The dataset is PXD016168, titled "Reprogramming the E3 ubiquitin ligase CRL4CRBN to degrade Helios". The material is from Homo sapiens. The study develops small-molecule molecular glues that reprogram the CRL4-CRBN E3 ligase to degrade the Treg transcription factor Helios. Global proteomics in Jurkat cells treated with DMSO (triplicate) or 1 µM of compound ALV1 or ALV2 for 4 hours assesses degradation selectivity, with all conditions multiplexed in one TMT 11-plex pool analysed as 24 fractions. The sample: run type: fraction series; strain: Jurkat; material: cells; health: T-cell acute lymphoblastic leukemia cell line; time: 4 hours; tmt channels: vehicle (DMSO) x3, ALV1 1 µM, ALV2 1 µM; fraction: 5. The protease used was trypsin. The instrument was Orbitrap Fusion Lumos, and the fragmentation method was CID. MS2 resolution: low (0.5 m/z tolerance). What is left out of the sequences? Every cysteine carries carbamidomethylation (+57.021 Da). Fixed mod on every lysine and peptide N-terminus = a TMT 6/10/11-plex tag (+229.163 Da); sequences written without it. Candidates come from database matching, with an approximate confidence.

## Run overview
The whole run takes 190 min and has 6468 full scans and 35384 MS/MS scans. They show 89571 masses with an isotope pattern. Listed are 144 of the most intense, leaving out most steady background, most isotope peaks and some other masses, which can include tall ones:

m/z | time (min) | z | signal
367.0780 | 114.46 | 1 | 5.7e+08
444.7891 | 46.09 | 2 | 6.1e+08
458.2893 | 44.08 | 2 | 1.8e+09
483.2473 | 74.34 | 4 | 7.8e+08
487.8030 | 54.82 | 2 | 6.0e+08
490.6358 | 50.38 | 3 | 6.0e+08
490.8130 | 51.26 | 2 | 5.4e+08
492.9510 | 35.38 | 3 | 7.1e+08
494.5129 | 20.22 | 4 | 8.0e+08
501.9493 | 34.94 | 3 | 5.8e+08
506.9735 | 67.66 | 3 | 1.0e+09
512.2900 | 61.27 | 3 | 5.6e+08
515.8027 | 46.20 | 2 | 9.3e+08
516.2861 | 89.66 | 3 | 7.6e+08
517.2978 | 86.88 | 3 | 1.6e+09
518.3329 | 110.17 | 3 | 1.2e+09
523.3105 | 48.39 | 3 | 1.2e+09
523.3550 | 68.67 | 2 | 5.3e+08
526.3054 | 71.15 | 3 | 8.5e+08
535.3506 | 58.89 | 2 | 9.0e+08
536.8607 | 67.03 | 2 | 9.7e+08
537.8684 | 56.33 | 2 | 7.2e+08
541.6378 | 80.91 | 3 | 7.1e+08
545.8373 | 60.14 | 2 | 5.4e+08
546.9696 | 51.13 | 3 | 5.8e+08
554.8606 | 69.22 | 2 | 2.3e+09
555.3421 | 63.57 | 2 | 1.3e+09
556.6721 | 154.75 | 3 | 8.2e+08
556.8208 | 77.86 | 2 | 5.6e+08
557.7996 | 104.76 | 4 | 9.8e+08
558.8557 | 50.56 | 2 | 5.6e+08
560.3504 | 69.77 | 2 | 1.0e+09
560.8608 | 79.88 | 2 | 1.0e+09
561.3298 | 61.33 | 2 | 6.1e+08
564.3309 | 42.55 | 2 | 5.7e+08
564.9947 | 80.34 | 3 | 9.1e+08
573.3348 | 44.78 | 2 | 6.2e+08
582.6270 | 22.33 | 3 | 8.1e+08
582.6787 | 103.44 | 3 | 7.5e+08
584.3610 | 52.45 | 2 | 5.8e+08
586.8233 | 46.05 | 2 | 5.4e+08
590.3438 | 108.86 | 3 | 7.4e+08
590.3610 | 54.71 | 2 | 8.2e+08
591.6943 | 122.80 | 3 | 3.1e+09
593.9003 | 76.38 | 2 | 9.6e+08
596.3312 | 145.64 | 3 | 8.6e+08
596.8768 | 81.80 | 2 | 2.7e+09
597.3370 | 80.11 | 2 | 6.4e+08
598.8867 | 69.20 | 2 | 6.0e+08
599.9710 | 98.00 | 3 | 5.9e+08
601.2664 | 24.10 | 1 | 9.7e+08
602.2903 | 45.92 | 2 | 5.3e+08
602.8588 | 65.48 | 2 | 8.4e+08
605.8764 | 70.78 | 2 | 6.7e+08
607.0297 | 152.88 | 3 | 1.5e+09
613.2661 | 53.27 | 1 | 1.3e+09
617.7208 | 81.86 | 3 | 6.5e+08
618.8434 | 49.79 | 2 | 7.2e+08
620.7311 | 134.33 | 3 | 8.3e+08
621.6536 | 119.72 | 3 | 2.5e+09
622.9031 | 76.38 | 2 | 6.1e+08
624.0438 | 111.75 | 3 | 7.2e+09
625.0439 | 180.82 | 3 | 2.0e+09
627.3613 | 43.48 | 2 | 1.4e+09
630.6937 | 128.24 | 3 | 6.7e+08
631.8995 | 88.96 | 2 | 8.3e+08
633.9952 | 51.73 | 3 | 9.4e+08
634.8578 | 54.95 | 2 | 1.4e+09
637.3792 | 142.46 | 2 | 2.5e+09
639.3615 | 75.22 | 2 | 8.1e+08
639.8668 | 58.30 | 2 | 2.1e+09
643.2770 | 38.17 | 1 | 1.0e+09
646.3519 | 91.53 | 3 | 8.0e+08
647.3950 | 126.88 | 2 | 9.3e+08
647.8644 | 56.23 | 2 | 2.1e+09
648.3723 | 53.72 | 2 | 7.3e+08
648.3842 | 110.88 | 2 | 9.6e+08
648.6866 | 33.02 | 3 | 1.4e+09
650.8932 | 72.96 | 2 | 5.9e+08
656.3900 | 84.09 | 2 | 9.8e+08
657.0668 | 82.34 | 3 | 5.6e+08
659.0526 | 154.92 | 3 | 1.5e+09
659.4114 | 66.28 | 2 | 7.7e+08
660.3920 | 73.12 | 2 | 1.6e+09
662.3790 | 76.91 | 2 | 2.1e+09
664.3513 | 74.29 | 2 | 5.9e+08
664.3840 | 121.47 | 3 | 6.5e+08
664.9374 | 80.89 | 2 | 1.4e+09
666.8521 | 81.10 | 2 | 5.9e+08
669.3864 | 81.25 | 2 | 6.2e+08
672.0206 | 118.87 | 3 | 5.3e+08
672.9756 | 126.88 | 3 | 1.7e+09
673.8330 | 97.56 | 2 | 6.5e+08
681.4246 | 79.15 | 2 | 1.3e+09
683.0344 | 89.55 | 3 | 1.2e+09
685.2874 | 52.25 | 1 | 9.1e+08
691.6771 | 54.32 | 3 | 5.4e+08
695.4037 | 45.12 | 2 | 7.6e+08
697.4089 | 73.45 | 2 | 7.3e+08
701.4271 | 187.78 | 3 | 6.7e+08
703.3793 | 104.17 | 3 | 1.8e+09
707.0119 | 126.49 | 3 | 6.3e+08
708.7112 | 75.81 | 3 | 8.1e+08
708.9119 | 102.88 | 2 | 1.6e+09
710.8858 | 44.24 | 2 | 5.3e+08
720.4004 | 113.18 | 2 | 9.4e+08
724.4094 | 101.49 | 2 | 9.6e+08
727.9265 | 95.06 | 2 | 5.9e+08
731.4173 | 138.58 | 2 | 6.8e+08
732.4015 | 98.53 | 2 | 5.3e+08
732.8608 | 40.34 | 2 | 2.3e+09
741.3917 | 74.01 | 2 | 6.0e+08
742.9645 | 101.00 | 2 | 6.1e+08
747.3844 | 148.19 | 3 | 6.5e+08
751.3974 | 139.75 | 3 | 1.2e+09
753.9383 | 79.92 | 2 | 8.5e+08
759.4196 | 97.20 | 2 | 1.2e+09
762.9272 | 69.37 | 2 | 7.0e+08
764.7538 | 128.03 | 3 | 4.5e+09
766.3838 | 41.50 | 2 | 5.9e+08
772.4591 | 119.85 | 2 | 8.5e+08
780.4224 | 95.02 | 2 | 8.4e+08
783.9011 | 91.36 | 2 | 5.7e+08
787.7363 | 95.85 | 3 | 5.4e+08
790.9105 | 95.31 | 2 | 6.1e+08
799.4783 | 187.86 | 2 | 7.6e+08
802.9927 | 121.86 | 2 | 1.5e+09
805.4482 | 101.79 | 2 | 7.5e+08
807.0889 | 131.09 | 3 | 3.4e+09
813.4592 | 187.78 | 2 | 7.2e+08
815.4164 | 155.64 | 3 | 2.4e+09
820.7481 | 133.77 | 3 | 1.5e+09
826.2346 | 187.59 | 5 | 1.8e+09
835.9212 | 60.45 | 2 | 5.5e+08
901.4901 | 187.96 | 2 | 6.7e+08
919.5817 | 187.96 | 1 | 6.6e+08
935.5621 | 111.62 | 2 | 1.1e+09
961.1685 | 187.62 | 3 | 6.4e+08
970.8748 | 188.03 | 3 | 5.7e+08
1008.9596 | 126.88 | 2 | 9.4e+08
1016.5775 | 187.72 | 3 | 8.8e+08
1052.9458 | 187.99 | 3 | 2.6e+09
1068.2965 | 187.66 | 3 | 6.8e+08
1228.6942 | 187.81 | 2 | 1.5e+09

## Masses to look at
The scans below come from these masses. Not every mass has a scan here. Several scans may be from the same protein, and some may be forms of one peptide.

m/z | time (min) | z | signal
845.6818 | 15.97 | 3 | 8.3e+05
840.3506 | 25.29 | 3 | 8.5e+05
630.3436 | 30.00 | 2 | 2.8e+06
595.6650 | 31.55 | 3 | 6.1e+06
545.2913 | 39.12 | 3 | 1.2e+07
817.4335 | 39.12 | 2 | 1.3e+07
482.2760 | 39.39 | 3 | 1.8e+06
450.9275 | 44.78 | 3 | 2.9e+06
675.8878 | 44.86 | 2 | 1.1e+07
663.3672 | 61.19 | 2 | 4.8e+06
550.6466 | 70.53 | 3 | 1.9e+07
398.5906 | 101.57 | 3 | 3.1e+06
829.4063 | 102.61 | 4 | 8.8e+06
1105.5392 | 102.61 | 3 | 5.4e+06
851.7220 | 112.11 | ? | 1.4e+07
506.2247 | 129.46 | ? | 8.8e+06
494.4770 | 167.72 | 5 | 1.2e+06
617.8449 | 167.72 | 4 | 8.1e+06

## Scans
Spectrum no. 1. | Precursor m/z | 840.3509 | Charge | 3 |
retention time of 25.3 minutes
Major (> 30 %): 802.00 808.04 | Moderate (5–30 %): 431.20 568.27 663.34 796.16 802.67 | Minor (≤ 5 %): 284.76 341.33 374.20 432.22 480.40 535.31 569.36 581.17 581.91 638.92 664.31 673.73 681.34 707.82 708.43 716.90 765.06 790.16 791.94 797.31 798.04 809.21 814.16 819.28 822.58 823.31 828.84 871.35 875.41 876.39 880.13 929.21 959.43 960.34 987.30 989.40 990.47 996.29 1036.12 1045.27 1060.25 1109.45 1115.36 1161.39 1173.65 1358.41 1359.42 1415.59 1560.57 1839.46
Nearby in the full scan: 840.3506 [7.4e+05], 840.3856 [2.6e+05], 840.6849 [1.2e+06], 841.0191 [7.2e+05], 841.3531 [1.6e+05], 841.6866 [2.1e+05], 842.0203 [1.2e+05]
Candidate sequences:
- SSMQPDNS[Phospho]SDSDYDLHGAQR (prob. 0.50)
- SSMQPDNSS[Phospho]DSDYDLHGAQR (prob. 0.45)
Same sequence; the site is what is uncertain.
From: T-cell surface glycoprotein CD5 (CD5, P06127)
Peaks accounted for (first sequence): 341.33 is y6++, 374.20 is y3, 431.20 is y4, 432.22 is y4 13C, 480.40 is y8++, 568.27 is y5, 569.36 is y5 13C, 663.34 is b4, 681.34 is y6, 796.16 is y7, 797.31 is y7 13C, 808.04 is parent-H3PO4+++, 823.31 is y14++, 875.41 is b6, 876.39 is b6 13C, 959.43 is y8, 960.34 is y8 13C, 989.40 is b7, 990.47 is b7 13C, 996.29 is b16-H3PO4++, 1560.57 is b12

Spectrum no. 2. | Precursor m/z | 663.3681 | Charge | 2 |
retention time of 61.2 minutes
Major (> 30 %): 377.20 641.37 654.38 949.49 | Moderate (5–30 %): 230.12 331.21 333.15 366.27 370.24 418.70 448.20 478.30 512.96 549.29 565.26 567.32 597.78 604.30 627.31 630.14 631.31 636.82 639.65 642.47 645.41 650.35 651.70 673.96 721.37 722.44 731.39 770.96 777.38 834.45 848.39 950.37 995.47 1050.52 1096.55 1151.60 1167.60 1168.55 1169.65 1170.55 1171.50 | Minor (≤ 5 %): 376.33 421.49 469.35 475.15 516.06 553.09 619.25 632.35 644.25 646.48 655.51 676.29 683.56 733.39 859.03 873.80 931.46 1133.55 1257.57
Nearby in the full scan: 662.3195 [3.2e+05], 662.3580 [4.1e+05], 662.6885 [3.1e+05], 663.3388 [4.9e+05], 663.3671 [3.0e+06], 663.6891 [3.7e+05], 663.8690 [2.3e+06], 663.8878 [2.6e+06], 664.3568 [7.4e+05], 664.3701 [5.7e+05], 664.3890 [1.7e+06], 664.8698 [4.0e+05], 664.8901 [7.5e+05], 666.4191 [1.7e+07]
Candidate sequences:
- TFATALDTTR (prob. 0.99)
From: HAUS augmin-like complex subunit 8 (HAUS8, Q9BT25)
Peaks accounted for: 331.21 is b1, 377.20 is y3, 475.15 is y4-NH3, 478.30 is b2, 549.29 is b3, 650.35 is b4, 654.38 is parent-H2O++, 676.29 is y6, 721.37 is b5, 722.44 is b5 13C, 777.38 is y7, 834.45 is b6, 848.39 is y8, 931.46 is b7-H2O, 949.49 is b7, 950.37 is b7 13C, 995.47 is y9, 1050.52 is b8, 1133.55 is b9-H2O, 1151.60 is b9

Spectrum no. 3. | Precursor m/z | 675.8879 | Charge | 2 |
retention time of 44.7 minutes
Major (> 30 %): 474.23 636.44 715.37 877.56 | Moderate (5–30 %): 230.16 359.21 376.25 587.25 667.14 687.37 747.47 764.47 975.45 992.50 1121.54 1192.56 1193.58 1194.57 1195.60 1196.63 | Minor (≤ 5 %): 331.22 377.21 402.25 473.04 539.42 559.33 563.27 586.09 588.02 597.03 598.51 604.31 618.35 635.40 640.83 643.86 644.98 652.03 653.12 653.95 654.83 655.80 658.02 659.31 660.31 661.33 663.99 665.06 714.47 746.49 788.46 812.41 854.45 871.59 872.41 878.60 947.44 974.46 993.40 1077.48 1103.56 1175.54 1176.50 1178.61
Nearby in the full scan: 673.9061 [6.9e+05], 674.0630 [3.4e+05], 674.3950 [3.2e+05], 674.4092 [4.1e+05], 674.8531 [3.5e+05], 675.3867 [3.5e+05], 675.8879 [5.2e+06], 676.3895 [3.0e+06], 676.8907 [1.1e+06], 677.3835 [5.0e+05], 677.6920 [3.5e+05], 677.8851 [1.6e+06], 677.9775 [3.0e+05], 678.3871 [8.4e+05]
Candidate sequences:
- EDLQPYK (prob. 0.99)
From: DnaJ homolog subfamily C member 13 (DNAJC13, O75165)
Peaks accounted for: 331.22 is a1, 359.21 is b1, 376.25 is y1, 377.21 is y1 13C, 474.23 is b2, 539.42 is y2, 559.33 is a3, 587.25 is b3, 636.44 is y3, 667.14 is parent-H2O++, 687.37 is a4, 715.37 is b4, 746.49 is y4-H2O, 747.47 is y4-NH3, 764.47 is y4, 812.41 is b5, 877.56 is y5, 878.60 is y5 13C, 947.44 is a6, 974.46 is y6-H2O, 975.45 is b6, 992.50 is y6, 993.40 is y6 13C

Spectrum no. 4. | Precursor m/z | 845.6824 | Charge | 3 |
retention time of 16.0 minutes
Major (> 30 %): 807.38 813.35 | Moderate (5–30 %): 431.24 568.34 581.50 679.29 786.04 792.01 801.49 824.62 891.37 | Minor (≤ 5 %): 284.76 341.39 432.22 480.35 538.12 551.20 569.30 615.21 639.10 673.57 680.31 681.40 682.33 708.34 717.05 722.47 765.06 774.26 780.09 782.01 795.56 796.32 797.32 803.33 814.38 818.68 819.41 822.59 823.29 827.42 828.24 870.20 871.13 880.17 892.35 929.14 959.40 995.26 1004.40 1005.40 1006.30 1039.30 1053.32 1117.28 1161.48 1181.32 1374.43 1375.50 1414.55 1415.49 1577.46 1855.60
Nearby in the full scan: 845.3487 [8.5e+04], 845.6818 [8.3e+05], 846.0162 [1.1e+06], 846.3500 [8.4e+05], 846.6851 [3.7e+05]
Candidate sequences:
- SSM[Oxidation]QPDNSS[Phospho]DSDYDLHGAQR (prob. 0.60)
- SSM[Oxidation]QPDNS[Phospho]SDSDYDLHGAQR (prob. 0.40)
Same sequence; the site is what is uncertain.
From: T-cell surface glycoprotein CD5 (CD5, P06127)
Peaks accounted for (first sequence): 341.39 is y6++, 431.24 is y4, 432.22 is y4 13C, 480.35 is y8++, 568.34 is y5, 569.30 is y5 13C, 673.57 is y12-H3PO4++, 679.29 is b4, 680.31 is b4 13C, 681.40 is y6, 682.33 is y6 13C, 813.35 is parent-H3PO4+++, 823.29 is y14++, 891.37 is b6, 892.35 is b6 13C, 929.14 is y16++, 1004.40 is b16-H3PO4++

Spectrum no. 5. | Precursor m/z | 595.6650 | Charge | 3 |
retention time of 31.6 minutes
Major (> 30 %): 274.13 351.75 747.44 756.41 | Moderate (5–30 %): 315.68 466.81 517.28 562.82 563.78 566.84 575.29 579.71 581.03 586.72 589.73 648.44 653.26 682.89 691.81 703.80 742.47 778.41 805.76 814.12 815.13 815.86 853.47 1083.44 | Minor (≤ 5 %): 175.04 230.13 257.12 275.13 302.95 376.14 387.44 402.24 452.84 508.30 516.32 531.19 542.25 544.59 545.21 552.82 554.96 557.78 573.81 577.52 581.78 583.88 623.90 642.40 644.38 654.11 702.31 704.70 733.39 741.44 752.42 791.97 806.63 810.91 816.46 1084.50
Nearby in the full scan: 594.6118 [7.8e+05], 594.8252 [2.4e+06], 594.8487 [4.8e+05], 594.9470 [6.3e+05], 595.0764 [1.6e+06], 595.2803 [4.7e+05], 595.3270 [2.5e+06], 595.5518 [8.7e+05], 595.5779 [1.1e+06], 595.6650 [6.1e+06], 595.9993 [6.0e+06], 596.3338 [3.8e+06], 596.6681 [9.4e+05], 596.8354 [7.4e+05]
Candidate sequences:
- KDTETVYSEVR (prob. 0.99)
From: Platelet endothelial cell adhesion molecule (PECAM1, P16284)
Peaks accounted for: 175.04 is y1, 257.12 is y2-NH3, 274.13 is y2, 351.75 is b2++, 402.24 is b3++, 466.81 is b4++, 517.28 is b5++, 566.84 is b6++, 589.73 is parent-H2O+++, 648.44 is b7++, 653.26 is y5, 654.11 is y5 13C, 682.89 is b8-H2O++, 691.81 is b8++, 702.31 is b2, 747.44 is b9-H2O++, 752.42 is y6, 756.41 is b9++, 805.76 is b10++, 853.47 is y7, 1083.44 is y9, 1084.50 is y9 13C

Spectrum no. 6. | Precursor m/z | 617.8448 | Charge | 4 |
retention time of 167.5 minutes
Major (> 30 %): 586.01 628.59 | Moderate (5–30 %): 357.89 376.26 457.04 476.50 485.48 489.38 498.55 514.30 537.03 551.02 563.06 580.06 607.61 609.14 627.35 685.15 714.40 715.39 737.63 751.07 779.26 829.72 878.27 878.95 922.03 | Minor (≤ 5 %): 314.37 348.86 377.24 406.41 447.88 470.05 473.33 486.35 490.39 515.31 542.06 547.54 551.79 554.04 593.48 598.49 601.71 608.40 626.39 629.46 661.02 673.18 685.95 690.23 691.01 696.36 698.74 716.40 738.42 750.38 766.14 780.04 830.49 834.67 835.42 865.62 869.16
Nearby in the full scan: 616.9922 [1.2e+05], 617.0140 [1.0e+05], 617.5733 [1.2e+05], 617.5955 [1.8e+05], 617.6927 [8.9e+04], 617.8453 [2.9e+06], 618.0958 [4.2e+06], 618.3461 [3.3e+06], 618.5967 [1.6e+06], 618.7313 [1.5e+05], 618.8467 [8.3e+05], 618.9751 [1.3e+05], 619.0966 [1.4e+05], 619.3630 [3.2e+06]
Candidate sequences:
- FHISPTGMIMEGAQLHIK (prob. 0.99)
From: Platelet endothelial cell adhesion molecule (PECAM1, P16284)
Peaks accounted for: 357.89 is b4++, 376.26 is y1, 489.38 is y2, 490.39 is y2 13C, 498.55 is y7++, 514.30 is b2, 515.31 is b2 13C, 551.02 is b8++, 563.06 is y8++, 586.01 is y14+++, 607.61 is b9++, 626.39 is y3, 627.35 is b3, 628.59 is y9++, 685.15 is y10++, 696.36 is b4-H2O, 714.40 is b4, 715.39 is b4 13C, 750.38 is y11++, 779.26 is y12++, 878.27 is y14++

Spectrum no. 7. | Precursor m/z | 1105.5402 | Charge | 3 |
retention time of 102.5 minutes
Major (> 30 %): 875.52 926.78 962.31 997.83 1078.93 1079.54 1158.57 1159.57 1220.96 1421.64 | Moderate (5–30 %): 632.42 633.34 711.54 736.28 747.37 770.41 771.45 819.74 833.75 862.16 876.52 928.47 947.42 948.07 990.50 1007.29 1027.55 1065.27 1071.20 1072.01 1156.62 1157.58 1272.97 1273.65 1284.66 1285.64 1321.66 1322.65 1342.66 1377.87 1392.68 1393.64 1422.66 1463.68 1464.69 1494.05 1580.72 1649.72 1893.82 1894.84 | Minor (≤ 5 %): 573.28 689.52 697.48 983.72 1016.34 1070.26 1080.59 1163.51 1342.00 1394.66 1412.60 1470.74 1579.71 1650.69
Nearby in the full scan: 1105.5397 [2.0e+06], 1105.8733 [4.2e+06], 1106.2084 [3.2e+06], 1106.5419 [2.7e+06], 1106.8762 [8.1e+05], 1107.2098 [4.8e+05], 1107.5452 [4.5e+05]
Candidate sequences:
- VYYDGTVEQHPFGEAAYPADGADAGQK (prob. 0.99)
From: UPF0669 protein C6orf120 (C6orf120, Q7Z4R8)
Peaks accounted for: 632.42 is y4, 633.34 is y4 13C, 711.54 is b10++, 747.37 is y5, 770.41 is b4, 771.45 is b4 13C, 833.75 is b12++, 862.16 is b13++, 875.52 is y7, 876.52 is y7 13C, 926.78 is b14++, 928.47 is b6, 947.42 is y17++, 962.31 is b15++, 990.50 is y8, 997.83 is b16++, 1027.55 is b7, 1071.20 is y19-H2O++, 1078.93 is b17++, 1156.62 is b8, 1157.58 is b8 13C, 1158.57 is y10, 1159.57 is y10 13C, 1220.96 is b20++, 1284.66 is b9 or b22++, 1321.66 is y11, 1322.65 is y11 13C, 1342.00 is b23++, 1377.87 is b24++, 1392.68 is y12, 1393.64 is a10, 1421.64 is b10, 1422.66 is b10 13C, 1463.68 is y13, 1464.69 is y13 13C, 1494.05 is y26++, 1649.72 is y15, 1650.69 is y15 13C, 1893.82 is y17

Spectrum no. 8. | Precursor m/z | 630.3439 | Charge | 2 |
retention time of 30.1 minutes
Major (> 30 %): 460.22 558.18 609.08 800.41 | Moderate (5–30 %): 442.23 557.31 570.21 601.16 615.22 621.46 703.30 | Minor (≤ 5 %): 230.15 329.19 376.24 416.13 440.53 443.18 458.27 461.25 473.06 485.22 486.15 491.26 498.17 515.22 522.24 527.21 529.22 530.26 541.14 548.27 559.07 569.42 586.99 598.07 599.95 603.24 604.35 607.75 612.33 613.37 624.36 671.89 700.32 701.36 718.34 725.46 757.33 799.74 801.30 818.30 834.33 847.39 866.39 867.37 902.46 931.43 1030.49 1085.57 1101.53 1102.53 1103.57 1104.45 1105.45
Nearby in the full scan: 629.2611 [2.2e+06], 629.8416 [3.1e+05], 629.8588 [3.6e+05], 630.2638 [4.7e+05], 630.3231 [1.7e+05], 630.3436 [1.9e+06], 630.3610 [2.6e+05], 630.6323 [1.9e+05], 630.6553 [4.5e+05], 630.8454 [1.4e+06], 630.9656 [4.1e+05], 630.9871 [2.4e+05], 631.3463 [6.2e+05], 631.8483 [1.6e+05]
Candidate sequences:
- VLDAGDPTSR (prob. 0.98)
From: T-cell surface glycoprotein CD5 (CD5, P06127)
Peaks accounted for: 329.19 is b1, 460.22 is y4, 461.25 is y4 13C, 529.22 is a3, 557.31 is b3, 558.18 is y5-NH3, 559.07 is y5-NH3 13C, 615.22 is y6-NH3, 621.46 is parent-H2O++, 703.30 is y7, 800.41 is b6, 931.43 is y9, 1085.57 is b9

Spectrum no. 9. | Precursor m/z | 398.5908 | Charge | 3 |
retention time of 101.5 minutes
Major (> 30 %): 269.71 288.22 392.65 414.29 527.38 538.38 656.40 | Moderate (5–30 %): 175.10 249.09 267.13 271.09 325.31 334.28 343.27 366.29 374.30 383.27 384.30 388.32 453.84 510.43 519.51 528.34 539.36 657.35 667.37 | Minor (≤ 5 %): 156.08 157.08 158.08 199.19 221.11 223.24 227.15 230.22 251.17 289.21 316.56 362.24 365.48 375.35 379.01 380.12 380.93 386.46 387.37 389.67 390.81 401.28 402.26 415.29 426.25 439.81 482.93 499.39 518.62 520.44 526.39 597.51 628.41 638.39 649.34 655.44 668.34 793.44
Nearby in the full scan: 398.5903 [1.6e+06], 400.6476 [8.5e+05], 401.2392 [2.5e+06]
Candidate sequences:
- LALEHLLR (prob. 0.99)
From: Protein BCAP (ODF2L, Q9ULJ1)
Peaks accounted for: 158.08 is y1-NH3, 175.10 is y1, 269.71 is y4++, 288.22 is y2, 325.31 is y5-H2O++, 334.28 is y5++, 343.27 is b1, 383.27 is y3-H2O, 388.32 is b5-H2O++, 390.81 is y6++, 392.65 is parent-H2O+++, 401.28 is y3, 414.29 is b2, 415.29 is b2 13C, 426.25 is y7++, 453.84 is b6++, 499.39 is a3, 527.38 is b3, 528.34 is b3 13C, 538.38 is y4, 539.36 is y4 13C, 649.34 is y5-H2O, 656.40 is b4, 657.35 is b4 13C, 667.37 is y5, 668.34 is y5 13C, 793.44 is b5

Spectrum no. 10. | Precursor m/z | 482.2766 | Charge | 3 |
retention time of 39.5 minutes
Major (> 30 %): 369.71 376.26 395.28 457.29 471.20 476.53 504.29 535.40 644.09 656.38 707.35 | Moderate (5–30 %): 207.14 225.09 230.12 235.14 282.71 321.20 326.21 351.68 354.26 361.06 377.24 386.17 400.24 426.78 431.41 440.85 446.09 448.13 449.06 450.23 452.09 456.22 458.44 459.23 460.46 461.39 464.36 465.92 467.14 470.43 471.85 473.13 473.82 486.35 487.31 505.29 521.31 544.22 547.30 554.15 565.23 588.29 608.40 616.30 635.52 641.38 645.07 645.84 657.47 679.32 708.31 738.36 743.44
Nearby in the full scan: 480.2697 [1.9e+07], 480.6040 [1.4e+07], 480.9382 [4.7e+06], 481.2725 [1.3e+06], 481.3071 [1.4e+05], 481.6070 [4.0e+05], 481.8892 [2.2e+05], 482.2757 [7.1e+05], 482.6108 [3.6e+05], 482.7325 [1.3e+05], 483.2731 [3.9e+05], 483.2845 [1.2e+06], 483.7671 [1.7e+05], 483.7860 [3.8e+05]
Candidate sequences:
- GLFCPHQK (prob. 0.99)
From: T-cell surface glycoprotein CD5 (CD5, P06127)
Peaks accounted for: 321.20 is y3++, 354.26 is b4++, 369.71 is y4++, 376.26 is y1, 377.24 is y1 13C, 400.24 is b2, 450.23 is y5++, 471.20 is b6++, 476.53 is parent-H2O+++, 486.35 is y2-H2O, 487.31 is y2-NH3, 504.29 is y2, 505.29 is y2 13C, 535.40 is b7++, 547.30 is b3, 641.38 is y3, 707.35 is b4, 708.31 is b4 13C, 738.36 is y4

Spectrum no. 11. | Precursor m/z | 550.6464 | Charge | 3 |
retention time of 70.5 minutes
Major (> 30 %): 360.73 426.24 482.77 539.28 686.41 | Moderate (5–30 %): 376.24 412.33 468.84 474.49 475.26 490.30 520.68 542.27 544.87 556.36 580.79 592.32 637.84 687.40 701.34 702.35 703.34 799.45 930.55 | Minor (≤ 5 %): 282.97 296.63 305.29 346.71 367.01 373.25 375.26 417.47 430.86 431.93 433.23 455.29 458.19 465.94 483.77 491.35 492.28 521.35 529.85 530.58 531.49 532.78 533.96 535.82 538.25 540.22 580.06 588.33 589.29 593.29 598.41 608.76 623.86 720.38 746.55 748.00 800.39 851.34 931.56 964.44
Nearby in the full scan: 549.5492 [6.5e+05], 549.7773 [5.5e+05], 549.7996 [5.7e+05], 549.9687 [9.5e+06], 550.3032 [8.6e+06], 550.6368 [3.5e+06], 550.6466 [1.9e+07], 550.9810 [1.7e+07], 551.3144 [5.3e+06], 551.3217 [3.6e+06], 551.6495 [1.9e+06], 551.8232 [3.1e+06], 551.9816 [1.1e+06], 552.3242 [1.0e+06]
Candidate sequences:
- PQHQMLFYK (prob. 0.99)
From: Platelet endothelial cell adhesion molecule (PECAM1, P16284)
Peaks accounted for: 360.73 is b4++, 376.24 is y1, 426.24 is b5++, 455.29 is b2, 465.94 is y5++, 482.77 is b6++, 529.85 is y6++, 539.28 is y2, 540.22 is y2 13C, 544.87 is parent-H2O+++, 556.36 is b7++, 592.32 is b3, 593.29 is b3 13C, 637.84 is b8++, 686.41 is y3, 687.40 is y3 13C, 702.35 is b4-H2O, 720.38 is b4, 799.45 is y4, 800.39 is y4 13C, 851.34 is b5, 930.55 is y5, 931.56 is y5 13C

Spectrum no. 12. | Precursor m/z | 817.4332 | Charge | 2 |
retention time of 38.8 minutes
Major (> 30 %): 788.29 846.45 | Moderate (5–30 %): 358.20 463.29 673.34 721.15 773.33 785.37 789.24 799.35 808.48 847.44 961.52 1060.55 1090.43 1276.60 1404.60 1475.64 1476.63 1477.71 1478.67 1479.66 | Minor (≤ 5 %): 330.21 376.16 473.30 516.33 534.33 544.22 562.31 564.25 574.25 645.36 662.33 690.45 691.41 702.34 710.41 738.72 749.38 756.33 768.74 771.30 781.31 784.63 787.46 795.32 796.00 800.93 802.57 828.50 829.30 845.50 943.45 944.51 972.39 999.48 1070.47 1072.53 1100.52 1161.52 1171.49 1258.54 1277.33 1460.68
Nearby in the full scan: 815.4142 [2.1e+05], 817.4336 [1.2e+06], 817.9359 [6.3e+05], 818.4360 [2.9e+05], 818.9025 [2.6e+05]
Candidate sequences:
- QWEDPSQASK (prob. 0.99)
From: T-cell surface glycoprotein CD5 (CD5, P06127)
Peaks accounted for: 330.21 is a1, 358.20 is b1, 376.16 is y1, 463.29 is y2, 534.33 is y3, 544.22 is b2, 662.33 is y4, 673.34 is b3, 749.38 is y5, 771.30 is b4-NH3, 788.29 is b4, 789.24 is b4 13C, 808.48 is parent-H2O++, 828.50 is y6-H2O, 846.45 is y6, 847.44 is y6 13C, 943.45 is y7-H2O, 961.52 is y7, 972.39 is b6, 1100.52 is b7, 1171.49 is b8, 1258.54 is b9, 1276.60 is y9

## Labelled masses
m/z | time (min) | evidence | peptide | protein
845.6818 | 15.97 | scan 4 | SSM[Oxidation]QPDNSS[Phospho]DSDYDLHGAQR (site uncertain) | CD5
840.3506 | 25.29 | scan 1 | SSMQPDNS[Phospho]SDSDYDLHGAQR (site uncertain) | CD5
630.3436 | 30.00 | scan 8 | VLDAGDPTSR | CD5
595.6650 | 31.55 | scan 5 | KDTETVYSEVR | PECAM1
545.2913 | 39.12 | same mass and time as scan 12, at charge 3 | QWEDPSQASK | CD5
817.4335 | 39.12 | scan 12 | QWEDPSQASK | CD5
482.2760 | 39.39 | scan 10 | GLFCPHQK | CD5
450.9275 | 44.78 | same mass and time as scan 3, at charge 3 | EDLQPYK | DNAJC13
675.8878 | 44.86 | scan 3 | EDLQPYK | DNAJC13
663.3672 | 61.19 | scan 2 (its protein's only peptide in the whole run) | TFATALDTTR | HAUS8 (rests on one peptide)
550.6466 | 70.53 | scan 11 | PQHQMLFYK | PECAM1
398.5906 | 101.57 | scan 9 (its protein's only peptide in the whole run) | LALEHLLR | ODF2L (rests on one peptide)
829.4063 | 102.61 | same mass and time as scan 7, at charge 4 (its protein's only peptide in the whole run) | VYYDGTVEQHPFGEAAYPADGADAGQK | C6orf120 (rests on one peptide)
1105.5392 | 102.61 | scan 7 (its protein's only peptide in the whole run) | VYYDGTVEQHPFGEAAYPADGADAGQK | C6orf120 (rests on one peptide)
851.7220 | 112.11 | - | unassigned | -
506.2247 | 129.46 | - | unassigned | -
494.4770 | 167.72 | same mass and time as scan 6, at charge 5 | FHISPTGMIMEGAQLHIK | PECAM1
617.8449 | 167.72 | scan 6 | FHISPTGMIMEGAQLHIK | PECAM1

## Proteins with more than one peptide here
- Scans 1, 4, 8, 10 and 12: 4 peptides of T-cell surface glycoprotein CD5 (CD5, P06127). These scans cover residues 70-79, 329-346 and 475-494 of its 495 residues.
- Scans 5, 6 and 11: 3 peptides of Platelet endothelial cell adhesion molecule (PECAM1, P16284). These scans cover residues 69-77, 238-255 and 707-717 of its 738 residues.